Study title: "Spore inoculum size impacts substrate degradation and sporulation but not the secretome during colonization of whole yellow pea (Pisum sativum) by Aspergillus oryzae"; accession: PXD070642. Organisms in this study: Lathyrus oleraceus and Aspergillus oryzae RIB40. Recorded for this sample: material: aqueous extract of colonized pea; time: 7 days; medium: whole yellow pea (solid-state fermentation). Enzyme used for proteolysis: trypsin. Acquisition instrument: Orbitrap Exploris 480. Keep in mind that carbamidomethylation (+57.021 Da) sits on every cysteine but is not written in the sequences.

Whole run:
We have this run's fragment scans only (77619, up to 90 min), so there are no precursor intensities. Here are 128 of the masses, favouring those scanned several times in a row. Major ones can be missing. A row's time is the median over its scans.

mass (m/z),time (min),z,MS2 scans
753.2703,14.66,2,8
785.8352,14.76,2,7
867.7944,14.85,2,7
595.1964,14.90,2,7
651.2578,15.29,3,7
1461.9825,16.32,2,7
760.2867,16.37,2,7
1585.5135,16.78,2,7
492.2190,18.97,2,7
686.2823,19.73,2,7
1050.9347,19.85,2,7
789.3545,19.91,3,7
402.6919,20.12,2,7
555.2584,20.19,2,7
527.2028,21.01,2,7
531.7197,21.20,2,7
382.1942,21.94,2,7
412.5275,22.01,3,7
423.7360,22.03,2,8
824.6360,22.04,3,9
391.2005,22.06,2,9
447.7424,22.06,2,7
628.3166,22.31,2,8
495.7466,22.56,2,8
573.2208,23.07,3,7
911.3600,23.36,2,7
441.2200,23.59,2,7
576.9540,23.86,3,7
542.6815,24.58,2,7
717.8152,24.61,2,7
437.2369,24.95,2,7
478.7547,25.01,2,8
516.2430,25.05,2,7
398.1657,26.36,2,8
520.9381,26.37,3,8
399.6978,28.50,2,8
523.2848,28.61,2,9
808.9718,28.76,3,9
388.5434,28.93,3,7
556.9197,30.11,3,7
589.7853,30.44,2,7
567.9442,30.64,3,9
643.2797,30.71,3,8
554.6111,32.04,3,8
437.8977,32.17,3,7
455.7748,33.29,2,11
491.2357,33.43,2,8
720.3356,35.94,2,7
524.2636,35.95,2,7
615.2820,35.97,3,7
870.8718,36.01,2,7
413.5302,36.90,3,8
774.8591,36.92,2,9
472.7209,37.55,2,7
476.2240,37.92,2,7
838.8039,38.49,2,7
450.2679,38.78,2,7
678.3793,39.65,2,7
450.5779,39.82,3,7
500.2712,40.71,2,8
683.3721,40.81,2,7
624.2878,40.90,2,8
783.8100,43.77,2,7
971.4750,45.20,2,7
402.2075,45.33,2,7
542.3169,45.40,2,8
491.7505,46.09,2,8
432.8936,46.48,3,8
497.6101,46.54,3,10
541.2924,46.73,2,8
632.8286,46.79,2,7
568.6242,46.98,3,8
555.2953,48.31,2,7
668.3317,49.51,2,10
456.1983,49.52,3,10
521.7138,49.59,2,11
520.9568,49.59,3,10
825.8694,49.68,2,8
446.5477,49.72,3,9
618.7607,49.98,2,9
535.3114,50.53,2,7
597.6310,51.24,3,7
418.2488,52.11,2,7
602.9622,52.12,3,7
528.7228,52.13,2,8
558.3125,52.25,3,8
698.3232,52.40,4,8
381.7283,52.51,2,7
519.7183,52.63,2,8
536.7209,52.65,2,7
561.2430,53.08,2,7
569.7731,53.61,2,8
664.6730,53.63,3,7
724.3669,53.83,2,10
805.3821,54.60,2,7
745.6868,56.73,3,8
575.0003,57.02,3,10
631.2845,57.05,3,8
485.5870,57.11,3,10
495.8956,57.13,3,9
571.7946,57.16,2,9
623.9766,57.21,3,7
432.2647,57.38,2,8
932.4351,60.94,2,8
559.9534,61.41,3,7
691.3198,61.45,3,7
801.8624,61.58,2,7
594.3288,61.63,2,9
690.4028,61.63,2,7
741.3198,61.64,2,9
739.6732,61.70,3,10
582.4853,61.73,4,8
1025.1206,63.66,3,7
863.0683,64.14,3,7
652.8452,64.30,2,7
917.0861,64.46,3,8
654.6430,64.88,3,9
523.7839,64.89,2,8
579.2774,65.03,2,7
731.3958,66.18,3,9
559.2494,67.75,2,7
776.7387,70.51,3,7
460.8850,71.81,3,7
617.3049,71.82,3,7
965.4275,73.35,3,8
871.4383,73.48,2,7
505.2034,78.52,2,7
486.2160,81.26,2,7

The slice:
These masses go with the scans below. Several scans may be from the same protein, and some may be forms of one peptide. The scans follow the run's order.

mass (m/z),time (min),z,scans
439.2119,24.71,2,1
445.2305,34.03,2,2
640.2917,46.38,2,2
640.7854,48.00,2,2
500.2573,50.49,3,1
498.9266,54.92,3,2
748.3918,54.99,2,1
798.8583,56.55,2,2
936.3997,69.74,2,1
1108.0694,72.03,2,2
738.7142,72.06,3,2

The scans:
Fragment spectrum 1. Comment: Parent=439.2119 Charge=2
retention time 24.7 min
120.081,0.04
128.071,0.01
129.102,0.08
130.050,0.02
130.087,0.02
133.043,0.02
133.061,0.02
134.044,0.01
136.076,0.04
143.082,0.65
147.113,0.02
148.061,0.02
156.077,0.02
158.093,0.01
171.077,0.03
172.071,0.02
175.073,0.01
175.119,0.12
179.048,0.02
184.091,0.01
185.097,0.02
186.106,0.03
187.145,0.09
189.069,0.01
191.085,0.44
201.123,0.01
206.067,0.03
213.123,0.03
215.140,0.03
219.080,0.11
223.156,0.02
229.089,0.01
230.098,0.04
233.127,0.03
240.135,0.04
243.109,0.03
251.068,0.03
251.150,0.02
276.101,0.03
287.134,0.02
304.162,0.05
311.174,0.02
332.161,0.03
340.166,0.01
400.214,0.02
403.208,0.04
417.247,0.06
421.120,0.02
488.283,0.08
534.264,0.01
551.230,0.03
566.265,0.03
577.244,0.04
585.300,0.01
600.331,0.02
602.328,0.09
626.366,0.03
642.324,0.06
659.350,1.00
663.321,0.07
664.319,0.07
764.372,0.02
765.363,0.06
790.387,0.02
Peaks accounted for: 175.119 -> y1, 304.162 -> y2, 417.247 -> y3, 488.283 -> y4, 602.328 -> y5, 659.350 -> y6, 790.387 -> y7, 219.080 -> b2, 276.101 -> b3, 158.093 -> y1-NH3, 287.134 -> y2-NH3, 585.300 -> y5-NH3, 642.324 -> y6-NH3, 191.085 -> a2, 172.071 -> internal GN, 189.069 -> internal MG, 243.109 -> internal GNA
Plausible peptides:
1. SMGNALER - 0.99

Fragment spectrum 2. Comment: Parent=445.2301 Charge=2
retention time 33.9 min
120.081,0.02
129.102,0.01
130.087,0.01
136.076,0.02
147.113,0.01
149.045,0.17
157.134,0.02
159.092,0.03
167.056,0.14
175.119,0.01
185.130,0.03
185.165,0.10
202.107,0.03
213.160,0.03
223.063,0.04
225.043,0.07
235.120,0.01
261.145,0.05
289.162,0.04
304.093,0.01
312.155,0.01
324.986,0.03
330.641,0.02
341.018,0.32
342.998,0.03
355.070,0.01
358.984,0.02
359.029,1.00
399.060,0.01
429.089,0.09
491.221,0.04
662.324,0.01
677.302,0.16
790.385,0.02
Peaks accounted for: 175.119 -> y1, 289.162 -> y2, 491.221 -> y4, 677.302 -> y5, 790.385 -> y6, 213.160 -> b2, 330.641 -> y5-NH3++, 185.165 -> a2, 159.092 -> Imm-W
Plausible peptides:
1. VIWSDNR - 0.98

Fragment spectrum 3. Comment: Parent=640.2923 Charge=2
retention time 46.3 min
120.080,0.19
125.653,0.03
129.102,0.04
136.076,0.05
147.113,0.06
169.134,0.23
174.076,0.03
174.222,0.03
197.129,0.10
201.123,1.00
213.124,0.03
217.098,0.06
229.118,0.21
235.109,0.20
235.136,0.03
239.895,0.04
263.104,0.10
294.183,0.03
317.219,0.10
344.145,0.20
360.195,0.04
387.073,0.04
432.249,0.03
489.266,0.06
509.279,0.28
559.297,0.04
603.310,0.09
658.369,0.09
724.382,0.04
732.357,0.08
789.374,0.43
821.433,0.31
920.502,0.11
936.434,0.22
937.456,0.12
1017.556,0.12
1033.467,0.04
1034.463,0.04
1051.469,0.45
Peaks accounted for: 147.113 -> y1, 317.219 -> y3, 432.249 -> y4, 489.266 -> y5, 603.310 -> y6, 732.357 -> y7, 789.374 -> y8, 936.434 -> y9, 1051.469 -> y10, 229.118 -> b2, 344.145 -> b3, 129.102 -> y1-H2O, 1033.467 -> y10-H2O, 201.123 -> a2, 235.109 -> internal DF-CO, 263.104 -> internal DF, 120.080 -> Imm-F, 1034.463 -> y10-H2O iso1
Plausible peptides:
1. DIDFGENGDGIK - 0.99

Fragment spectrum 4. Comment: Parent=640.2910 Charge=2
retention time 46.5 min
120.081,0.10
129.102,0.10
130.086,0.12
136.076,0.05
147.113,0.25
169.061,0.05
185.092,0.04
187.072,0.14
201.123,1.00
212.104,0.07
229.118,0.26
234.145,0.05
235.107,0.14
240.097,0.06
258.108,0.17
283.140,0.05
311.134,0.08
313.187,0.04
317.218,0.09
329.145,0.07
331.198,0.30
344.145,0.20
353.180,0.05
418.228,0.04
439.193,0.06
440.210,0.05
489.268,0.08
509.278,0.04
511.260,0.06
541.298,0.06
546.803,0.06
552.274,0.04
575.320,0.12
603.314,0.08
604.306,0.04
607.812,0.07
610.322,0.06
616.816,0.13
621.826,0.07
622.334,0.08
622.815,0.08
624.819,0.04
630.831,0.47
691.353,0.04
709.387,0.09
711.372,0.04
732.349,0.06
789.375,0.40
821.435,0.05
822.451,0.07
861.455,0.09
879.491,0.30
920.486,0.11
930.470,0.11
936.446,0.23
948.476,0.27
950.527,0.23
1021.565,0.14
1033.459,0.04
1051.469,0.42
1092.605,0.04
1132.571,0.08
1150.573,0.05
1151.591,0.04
The same precursor as scan 3 and at about the same time. Shared peaks include scan 3's y1, y3, y5, y6, y7, y8, y9 and y10.
Peaks accounted for: 147.113 -> y1, 317.218 -> y3, 489.268 -> y5, 603.314 -> y6, 732.349 -> y7, 789.375 -> y8, 936.446 -> y9, 1051.469 -> y10, 229.118 -> b2, 344.145 -> b3, 129.102 -> y1-H2O, 130.086 -> y1-NH3, 1033.459 -> y10-H2O, 201.123 -> a2, 169.061 -> internal GE-H2O, 187.072 -> internal GE, 120.081 -> Imm-F
Plausible peptides:
1. DIDFGENGDGIK - 0.99

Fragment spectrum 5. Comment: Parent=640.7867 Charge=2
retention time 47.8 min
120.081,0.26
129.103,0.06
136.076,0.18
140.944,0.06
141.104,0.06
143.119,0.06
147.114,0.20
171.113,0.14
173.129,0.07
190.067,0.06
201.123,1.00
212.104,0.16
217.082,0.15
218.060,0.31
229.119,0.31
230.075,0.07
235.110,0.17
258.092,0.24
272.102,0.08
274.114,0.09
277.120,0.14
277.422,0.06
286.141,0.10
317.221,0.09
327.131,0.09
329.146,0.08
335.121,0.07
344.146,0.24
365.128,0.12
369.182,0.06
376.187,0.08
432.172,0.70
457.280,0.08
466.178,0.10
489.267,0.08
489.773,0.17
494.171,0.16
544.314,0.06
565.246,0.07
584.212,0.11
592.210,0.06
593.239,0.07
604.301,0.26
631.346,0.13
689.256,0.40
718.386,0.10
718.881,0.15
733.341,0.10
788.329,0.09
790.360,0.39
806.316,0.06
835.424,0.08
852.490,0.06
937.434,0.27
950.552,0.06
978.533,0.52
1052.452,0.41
Relative to scan 3, this peptide measures about 0.99 Da heavier. The peaks in common include that scan's b2, b3, y1, y3 and y5. Moved by the same mass: scan 3's y6 to 604.301, y7 to 733.341, y8 to 790.360, y9 to 937.434, y10 to 1052.452.
Peaks accounted for: 147.114 -> y1, 317.221 -> y3, 489.267 -> y5, 604.301 -> y6, 733.341 -> y7, 790.360 -> y8, 937.434 -> y9, 1052.452 -> y10, 229.119 -> b2, 344.146 -> b3, 129.103 -> y1-H2O, 201.123 -> a2, 286.141 -> internal DGI, 376.187 -> internal IDF, 120.081 -> Imm-F
Plausible peptides:
1. DIDFGEN[Deamidated]GDGIK - 0.99

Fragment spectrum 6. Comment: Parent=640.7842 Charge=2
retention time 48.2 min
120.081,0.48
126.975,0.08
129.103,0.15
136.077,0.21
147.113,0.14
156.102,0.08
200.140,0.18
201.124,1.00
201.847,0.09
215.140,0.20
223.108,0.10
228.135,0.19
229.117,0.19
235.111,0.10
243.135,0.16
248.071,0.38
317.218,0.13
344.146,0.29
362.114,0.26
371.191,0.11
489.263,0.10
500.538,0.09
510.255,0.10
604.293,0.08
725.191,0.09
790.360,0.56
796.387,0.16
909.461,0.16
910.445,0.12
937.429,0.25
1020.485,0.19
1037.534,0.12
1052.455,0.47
Same precursor as scan 5 and at about the same time. Shared peaks include scan 5's b3, y1, y3, y5, y6, y8, y9 and y10.
Peaks accounted for: 147.113 -> y1, 317.218 -> y3, 489.263 -> y5, 604.293 -> y6, 790.360 -> y8, 937.429 -> y9, 1052.455 -> y10, 229.117 -> b2, 344.146 -> b3, 129.103 -> y1-H2O, 201.124 -> a2, 120.081 -> Imm-F
Plausible peptides:
1. DIDFGEN[Deamidated]GDGIK - 0.98

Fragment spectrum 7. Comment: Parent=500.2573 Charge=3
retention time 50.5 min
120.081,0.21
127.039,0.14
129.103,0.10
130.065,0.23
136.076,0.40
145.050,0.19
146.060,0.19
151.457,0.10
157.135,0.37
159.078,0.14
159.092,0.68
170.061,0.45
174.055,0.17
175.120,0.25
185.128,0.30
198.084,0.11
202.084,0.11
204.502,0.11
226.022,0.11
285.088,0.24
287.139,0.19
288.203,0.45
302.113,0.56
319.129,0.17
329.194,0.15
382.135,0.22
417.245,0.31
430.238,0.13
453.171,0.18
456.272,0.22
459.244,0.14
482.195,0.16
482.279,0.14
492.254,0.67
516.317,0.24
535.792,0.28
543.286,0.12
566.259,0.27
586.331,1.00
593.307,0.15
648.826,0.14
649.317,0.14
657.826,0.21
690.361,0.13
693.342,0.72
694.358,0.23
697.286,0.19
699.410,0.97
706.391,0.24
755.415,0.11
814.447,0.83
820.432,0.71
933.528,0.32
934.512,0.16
Peaks accounted for: 175.120 -> y1, 288.203 -> y2, 417.245 -> y3, 516.317 -> y4, 706.391 -> y5, 820.432 -> y6, 933.528 -> y7, 535.792 -> y8++, 593.307 -> y9++, 657.826 -> y10++, 693.342 -> y11++, 185.128 -> b2, 566.259 -> b5, 648.826 -> y10-H2O++, 649.317 -> y10-NH3++, 157.135 -> a2, 382.135 -> internal EDH, 453.171 -> internal AEDH, 159.092 -> Imm-W
Plausible peptides:
1. LAEDHINW[Trp->Kynurenin]VEIR - 0.90

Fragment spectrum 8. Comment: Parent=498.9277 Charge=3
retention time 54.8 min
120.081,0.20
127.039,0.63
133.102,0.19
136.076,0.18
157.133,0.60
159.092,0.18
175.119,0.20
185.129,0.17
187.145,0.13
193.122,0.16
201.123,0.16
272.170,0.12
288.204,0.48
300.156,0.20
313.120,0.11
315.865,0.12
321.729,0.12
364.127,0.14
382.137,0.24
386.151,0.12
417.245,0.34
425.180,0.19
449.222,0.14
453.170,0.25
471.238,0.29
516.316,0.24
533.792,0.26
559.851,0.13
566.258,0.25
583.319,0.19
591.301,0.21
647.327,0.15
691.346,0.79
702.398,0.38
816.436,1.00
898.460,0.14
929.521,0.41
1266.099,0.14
Against scan 7, this peptide measures about 3.99 Da lighter. Shared peaks include that scan's b2, b5, y1, y2, y3 and y4. Moved by the same mass, divided by the ion's charge: that scan's y5 to 702.398, y6 to 816.436, y7 to 929.521, y8++ to 533.792, y9++ to 591.301.
Peaks accounted for: 175.119 -> y1, 288.204 -> y2, 417.245 -> y3, 516.316 -> y4, 702.398 -> y5, 816.436 -> y6, 929.521 -> y7, 533.792 -> y8++, 591.301 -> y9++, 691.346 -> y11++, 185.129 -> b2, 566.258 -> b5, 157.133 -> a2, 364.127 -> internal EDH-H2O, 382.137 -> internal EDH, 453.170 -> internal AEDH, 159.092 -> Imm-W
Plausible peptides:
1. LAEDHINWVEIR - 0.99

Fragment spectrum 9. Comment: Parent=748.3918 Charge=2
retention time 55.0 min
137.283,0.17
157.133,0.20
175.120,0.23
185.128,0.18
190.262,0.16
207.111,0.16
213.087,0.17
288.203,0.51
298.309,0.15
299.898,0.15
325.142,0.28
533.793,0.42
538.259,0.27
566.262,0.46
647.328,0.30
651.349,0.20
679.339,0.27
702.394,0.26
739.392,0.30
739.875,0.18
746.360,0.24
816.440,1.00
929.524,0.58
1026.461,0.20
Peaks accounted for: 175.120 -> y1, 288.203 -> y2, 702.394 -> y5, 816.440 -> y6, 929.524 -> y7, 533.793 -> y8++, 185.128 -> b2, 566.262 -> b5, 679.339 -> b6, 157.133 -> a2, 538.259 -> a5, 651.349 -> a6
Plausible peptides:
1. LAEDHINWVEIR selected as M+1 - 0.99

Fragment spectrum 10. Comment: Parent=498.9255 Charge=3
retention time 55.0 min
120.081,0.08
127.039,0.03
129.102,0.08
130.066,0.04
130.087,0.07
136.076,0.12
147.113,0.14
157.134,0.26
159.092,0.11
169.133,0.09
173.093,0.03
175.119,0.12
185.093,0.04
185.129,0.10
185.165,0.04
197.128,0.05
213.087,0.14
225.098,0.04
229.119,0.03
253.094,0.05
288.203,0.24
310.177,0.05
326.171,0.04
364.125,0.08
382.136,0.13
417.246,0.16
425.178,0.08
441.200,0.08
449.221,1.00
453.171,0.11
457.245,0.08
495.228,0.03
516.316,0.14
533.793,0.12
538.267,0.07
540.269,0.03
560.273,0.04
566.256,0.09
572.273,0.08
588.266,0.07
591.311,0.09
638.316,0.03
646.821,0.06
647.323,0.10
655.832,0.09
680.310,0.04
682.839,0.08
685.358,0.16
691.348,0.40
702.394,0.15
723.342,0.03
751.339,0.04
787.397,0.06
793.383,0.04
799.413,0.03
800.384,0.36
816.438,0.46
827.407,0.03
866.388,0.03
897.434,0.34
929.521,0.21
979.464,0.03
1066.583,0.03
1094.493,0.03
The same precursor as scan 8 and at about the same time. Shared peaks include that scan's y3, y4, y5, y6, y7, y8++, y9++ and y11++.
Peaks accounted for: 175.119 -> y1, 288.203 -> y2, 417.246 -> y3, 516.316 -> y4, 702.394 -> y5, 816.438 -> y6, 929.521 -> y7, 1066.583 -> y8, 533.793 -> y8++, 591.311 -> y9++, 655.832 -> y10++, 691.348 -> y11++, 185.129 -> b2, 566.256 -> b5, 793.383 -> b7, 979.464 -> b8, 799.413 -> y6-NH3, 646.821 -> y10-H2O++, 682.839 -> y11-NH3++, 157.134 -> a2, 225.098 -> internal DH-CO, 229.119 -> internal VE, 253.094 -> internal DH, 364.125 -> internal EDH-H2O, 382.136 -> internal EDH, 453.171 -> internal AEDH, 159.092 -> Imm-W
Plausible peptides:
1. LAEDHINWVEIR - 0.99
Apparently also in the isolation window: VPDLDFYK, charge 2, m/z 498.75; its peaks: 147.113 -> y1, 197.128 -> b2, 310.177 -> y2, 457.245 -> y3, 540.269 -> b5, 572.273 -> y4, 685.358 -> y5, 800.384 -> y6, 897.434 -> y7

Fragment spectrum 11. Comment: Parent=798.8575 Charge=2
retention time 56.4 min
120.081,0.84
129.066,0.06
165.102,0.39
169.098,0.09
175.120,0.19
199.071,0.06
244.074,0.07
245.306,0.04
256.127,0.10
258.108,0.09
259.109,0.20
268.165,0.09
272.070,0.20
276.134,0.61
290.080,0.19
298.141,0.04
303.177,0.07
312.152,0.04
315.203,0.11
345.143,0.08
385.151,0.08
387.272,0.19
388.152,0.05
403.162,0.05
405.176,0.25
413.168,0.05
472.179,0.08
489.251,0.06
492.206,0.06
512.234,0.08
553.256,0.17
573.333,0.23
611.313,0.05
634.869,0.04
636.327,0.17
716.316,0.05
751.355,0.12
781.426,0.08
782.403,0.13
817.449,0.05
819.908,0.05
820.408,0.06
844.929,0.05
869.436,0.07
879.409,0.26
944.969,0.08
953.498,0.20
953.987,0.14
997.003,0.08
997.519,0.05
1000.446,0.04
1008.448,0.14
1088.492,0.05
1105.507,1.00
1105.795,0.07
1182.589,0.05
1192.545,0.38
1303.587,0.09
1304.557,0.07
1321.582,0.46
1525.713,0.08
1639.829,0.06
Peaks accounted for: 175.120 -> y1, 303.177 -> y3, 489.251 -> y4, 636.327 -> y5, 751.355 -> y6, 879.409 -> y8, 1008.448 -> y9, 1105.507 -> y10, 553.256 -> y10++, 1192.545 -> y11, 1321.582 -> y12, 276.134 -> b2, 405.176 -> b3, 492.206 -> b4, 1088.492 -> y10-NH3, 1303.587 -> y12-H2O, 1304.557 -> y12-NH3, 716.316 -> y13-H2O++, 259.109 -> b2-NH3, 388.152 -> b3-NH3, 129.066 -> internal GA, 258.108 -> internal QE, 345.143 -> internal QES, 120.081 -> Imm-F
Plausible peptides:
1. FQESPEGADFWGAR - 0.99

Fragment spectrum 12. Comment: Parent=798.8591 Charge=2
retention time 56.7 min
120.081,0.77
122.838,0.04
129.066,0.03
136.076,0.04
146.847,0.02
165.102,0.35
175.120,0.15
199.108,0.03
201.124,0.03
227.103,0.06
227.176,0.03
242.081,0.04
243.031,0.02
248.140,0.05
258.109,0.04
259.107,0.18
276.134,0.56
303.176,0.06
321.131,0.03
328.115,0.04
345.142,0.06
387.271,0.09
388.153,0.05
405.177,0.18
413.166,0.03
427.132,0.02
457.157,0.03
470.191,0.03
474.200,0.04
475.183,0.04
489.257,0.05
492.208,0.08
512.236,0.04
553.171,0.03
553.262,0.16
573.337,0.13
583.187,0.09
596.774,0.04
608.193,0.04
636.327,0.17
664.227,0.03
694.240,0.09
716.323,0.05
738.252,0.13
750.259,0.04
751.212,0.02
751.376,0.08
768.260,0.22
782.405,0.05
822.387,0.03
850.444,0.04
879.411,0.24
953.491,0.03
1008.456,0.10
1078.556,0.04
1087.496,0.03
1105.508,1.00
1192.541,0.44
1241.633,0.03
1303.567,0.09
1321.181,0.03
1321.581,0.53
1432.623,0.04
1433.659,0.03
The same precursor as scan 11 and at about the same time. Shared peaks include scan 11's y4, y5, y8, y9, y10, y10++, y11 and y12.
Peaks accounted for: 175.120 -> y1, 303.176 -> y3, 489.257 -> y4, 636.327 -> y5, 822.387 -> y7, 879.411 -> y8, 1008.456 -> y9, 1105.508 -> y10, 553.262 -> y10++, 1192.541 -> y11, 596.774 -> y11++, 1321.581 -> y12, 276.134 -> b2, 405.177 -> b3, 492.208 -> b4, 1087.496 -> y10-H2O, 1303.567 -> y12-H2O, 1432.623 -> y13-NH3, 716.323 -> y13-H2O++, 259.107 -> b2-NH3, 388.153 -> b3-NH3, 474.200 -> b4-H2O, 475.183 -> b4-NH3, 248.140 -> a2, 129.066 -> internal GA, 199.108 -> internal PE-CO, 227.103 -> internal PE, 258.109 -> internal QE, 345.142 -> internal QES, 470.191 -> internal PEGAD, 120.081 -> Imm-F
Plausible peptides:
1. FQESPEGADFWGAR - 0.99

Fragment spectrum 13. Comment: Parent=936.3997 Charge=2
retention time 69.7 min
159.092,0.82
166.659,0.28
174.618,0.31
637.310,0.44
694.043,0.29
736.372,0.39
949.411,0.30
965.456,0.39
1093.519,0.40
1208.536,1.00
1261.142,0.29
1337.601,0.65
Peaks accounted for: 637.310 -> y4, 736.372 -> y5, 965.456 -> y7, 1093.519 -> y8, 1208.536 -> y9, 1337.601 -> y10, 159.092 -> Imm-W
Plausible peptides:
1. WSNFEDQNDVEWFR - 0.90

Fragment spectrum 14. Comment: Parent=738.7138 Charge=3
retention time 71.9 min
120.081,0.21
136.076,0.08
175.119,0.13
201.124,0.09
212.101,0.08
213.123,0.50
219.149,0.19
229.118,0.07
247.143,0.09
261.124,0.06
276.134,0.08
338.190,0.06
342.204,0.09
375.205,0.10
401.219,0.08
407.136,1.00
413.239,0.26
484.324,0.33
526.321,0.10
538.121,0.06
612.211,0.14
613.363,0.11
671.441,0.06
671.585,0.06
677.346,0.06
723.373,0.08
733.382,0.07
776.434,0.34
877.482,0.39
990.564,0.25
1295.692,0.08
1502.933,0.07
Peaks accounted for: 175.119 -> y1, 484.324 -> y4, 613.363 -> y5, 776.434 -> y6, 877.482 -> y7, 990.564 -> y8, 1295.692 -> y11, 247.143 -> b2, 375.205 -> b3, 723.373 -> y13-H2O++, 219.149 -> a2, 276.134 -> internal FQ, 120.081 -> Imm-F, 136.076 -> Imm-Y
Plausible peptides:
1. VFQTAFGPAGTM[Oxidation]LTYEPIVR - 0.90

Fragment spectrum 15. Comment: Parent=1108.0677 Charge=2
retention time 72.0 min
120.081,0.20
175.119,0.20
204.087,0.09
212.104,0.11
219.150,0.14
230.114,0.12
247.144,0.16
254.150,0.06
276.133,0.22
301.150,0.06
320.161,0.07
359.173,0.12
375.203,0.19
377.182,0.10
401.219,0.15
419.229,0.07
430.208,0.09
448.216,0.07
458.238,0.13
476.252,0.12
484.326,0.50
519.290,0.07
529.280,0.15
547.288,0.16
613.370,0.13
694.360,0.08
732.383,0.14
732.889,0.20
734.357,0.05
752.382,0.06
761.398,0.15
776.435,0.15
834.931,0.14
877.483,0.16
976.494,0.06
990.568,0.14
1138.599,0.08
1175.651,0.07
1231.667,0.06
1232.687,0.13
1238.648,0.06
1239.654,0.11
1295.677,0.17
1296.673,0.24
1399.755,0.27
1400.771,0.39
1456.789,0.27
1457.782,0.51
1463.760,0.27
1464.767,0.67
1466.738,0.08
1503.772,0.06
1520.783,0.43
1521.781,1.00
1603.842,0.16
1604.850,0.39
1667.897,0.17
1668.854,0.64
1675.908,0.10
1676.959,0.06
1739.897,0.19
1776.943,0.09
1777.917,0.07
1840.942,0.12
Peaks accounted for: 175.119 -> y1, 484.326 -> y4, 613.370 -> y5, 776.435 -> y6, 877.483 -> y7, 990.568 -> y8, 1238.648 -> y10, 1295.677 -> y11, 1463.760 -> y13, 732.383 -> y13++, 1520.783 -> y14, 247.144 -> b2, 375.203 -> b3, 476.252 -> b4, 547.288 -> b5, 694.360 -> b6, 976.494 -> b10, 1231.667 -> y11-CH4SO, 1399.755 -> y13-CH4SO, 1456.789 -> y14-CH4SO, 1503.772 -> y14-NH3, 752.382 -> y14-NH3++, 458.238 -> b4-H2O, 529.280 -> b5-H2O, 734.357 -> b7-NH3, 219.150 -> a2, 519.290 -> a5, 212.104 -> internal AGT-H2O, 230.114 -> internal AGT, 276.133 -> internal AFG, 301.150 -> internal QTA, 320.161 -> internal TAF, 359.173 -> internal FQT-H2O, 377.182 -> internal FQT, 120.081 -> Imm-F, 732.889 -> y13++ iso1, 1239.654 -> y10 iso1, 1296.673 -> y11 iso1, 1457.782 -> y14-CH4SO iso1, 1464.767 -> y13 iso1, 1521.781 -> y14 iso1
Plausible peptides:
1. VFQTAFGPAGTM[Oxidation]LTYEPIVR selected as M+1 - 0.99

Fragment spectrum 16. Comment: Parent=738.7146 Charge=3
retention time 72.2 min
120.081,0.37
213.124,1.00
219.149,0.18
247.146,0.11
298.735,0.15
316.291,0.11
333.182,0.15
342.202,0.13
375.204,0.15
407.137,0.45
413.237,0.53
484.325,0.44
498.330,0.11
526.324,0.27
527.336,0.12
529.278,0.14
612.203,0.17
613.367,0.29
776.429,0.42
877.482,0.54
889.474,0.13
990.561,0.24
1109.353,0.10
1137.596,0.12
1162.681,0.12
The same precursor as scan 14 and at about the same time. The peaks in common include scan 14's b2, b3, y4, y5, y6, y7 and y8.
Peaks accounted for: 484.325 -> y4, 613.367 -> y5, 776.429 -> y6, 877.482 -> y7, 990.561 -> y8, 1137.596 -> y9, 247.146 -> b2, 375.204 -> b3, 529.278 -> b5-H2O, 219.149 -> a2, 120.081 -> Imm-F
Plausible peptides:
1. VFQTAFGPAGTM[Oxidation]LTYEPIVR - 0.90

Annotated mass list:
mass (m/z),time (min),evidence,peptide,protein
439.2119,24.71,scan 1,SMGNALER,adenosine deaminase (Q2U1E5)
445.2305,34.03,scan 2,VIWSDNR,adenosine deaminase (Q2U1E5)
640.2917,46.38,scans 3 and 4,DIDFGENGDGIK,adenosine deaminase (Q2U1E5)
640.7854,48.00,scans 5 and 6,DIDFGEN[Deamidated]GDGIK,adenosine deaminase (Q2U1E5)
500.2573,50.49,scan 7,LAEDHINW[Trp->Kynurenin]VEIR,adenosine deaminase (Q2U1E5)
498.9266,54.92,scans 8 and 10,LAEDHINWVEIR,adenosine deaminase (Q2U1E5)
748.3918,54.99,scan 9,LAEDHINWVEIR selected as M+1,adenosine deaminase (Q2U1E5)
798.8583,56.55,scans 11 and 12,FQESPEGADFWGAR,adenosine deaminase (Q2U1E5)
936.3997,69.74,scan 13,WSNFEDQNDVEWFR,adenosine deaminase (Q2U1E5)
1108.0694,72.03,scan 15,VFQTAFGPAGTM[Oxidation]LTYEPIVR selected as M+1,adenosine deaminase (Q2U1E5)
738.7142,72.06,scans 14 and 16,VFQTAFGPAGTM[Oxidation]LTYEPIVR,adenosine deaminase (Q2U1E5)

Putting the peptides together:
- Scans 1, 2, 3, 4, 5, 6, 7, 8, 9, 10, 11, 12, 13, 14, 15 and 16: 7 peptides of adenosine deaminase (AO090011000062, Q2U1E5). These scans cover residues 237-256, 266-277, 309-329, 339-346 and 521-546 of its 577 residues.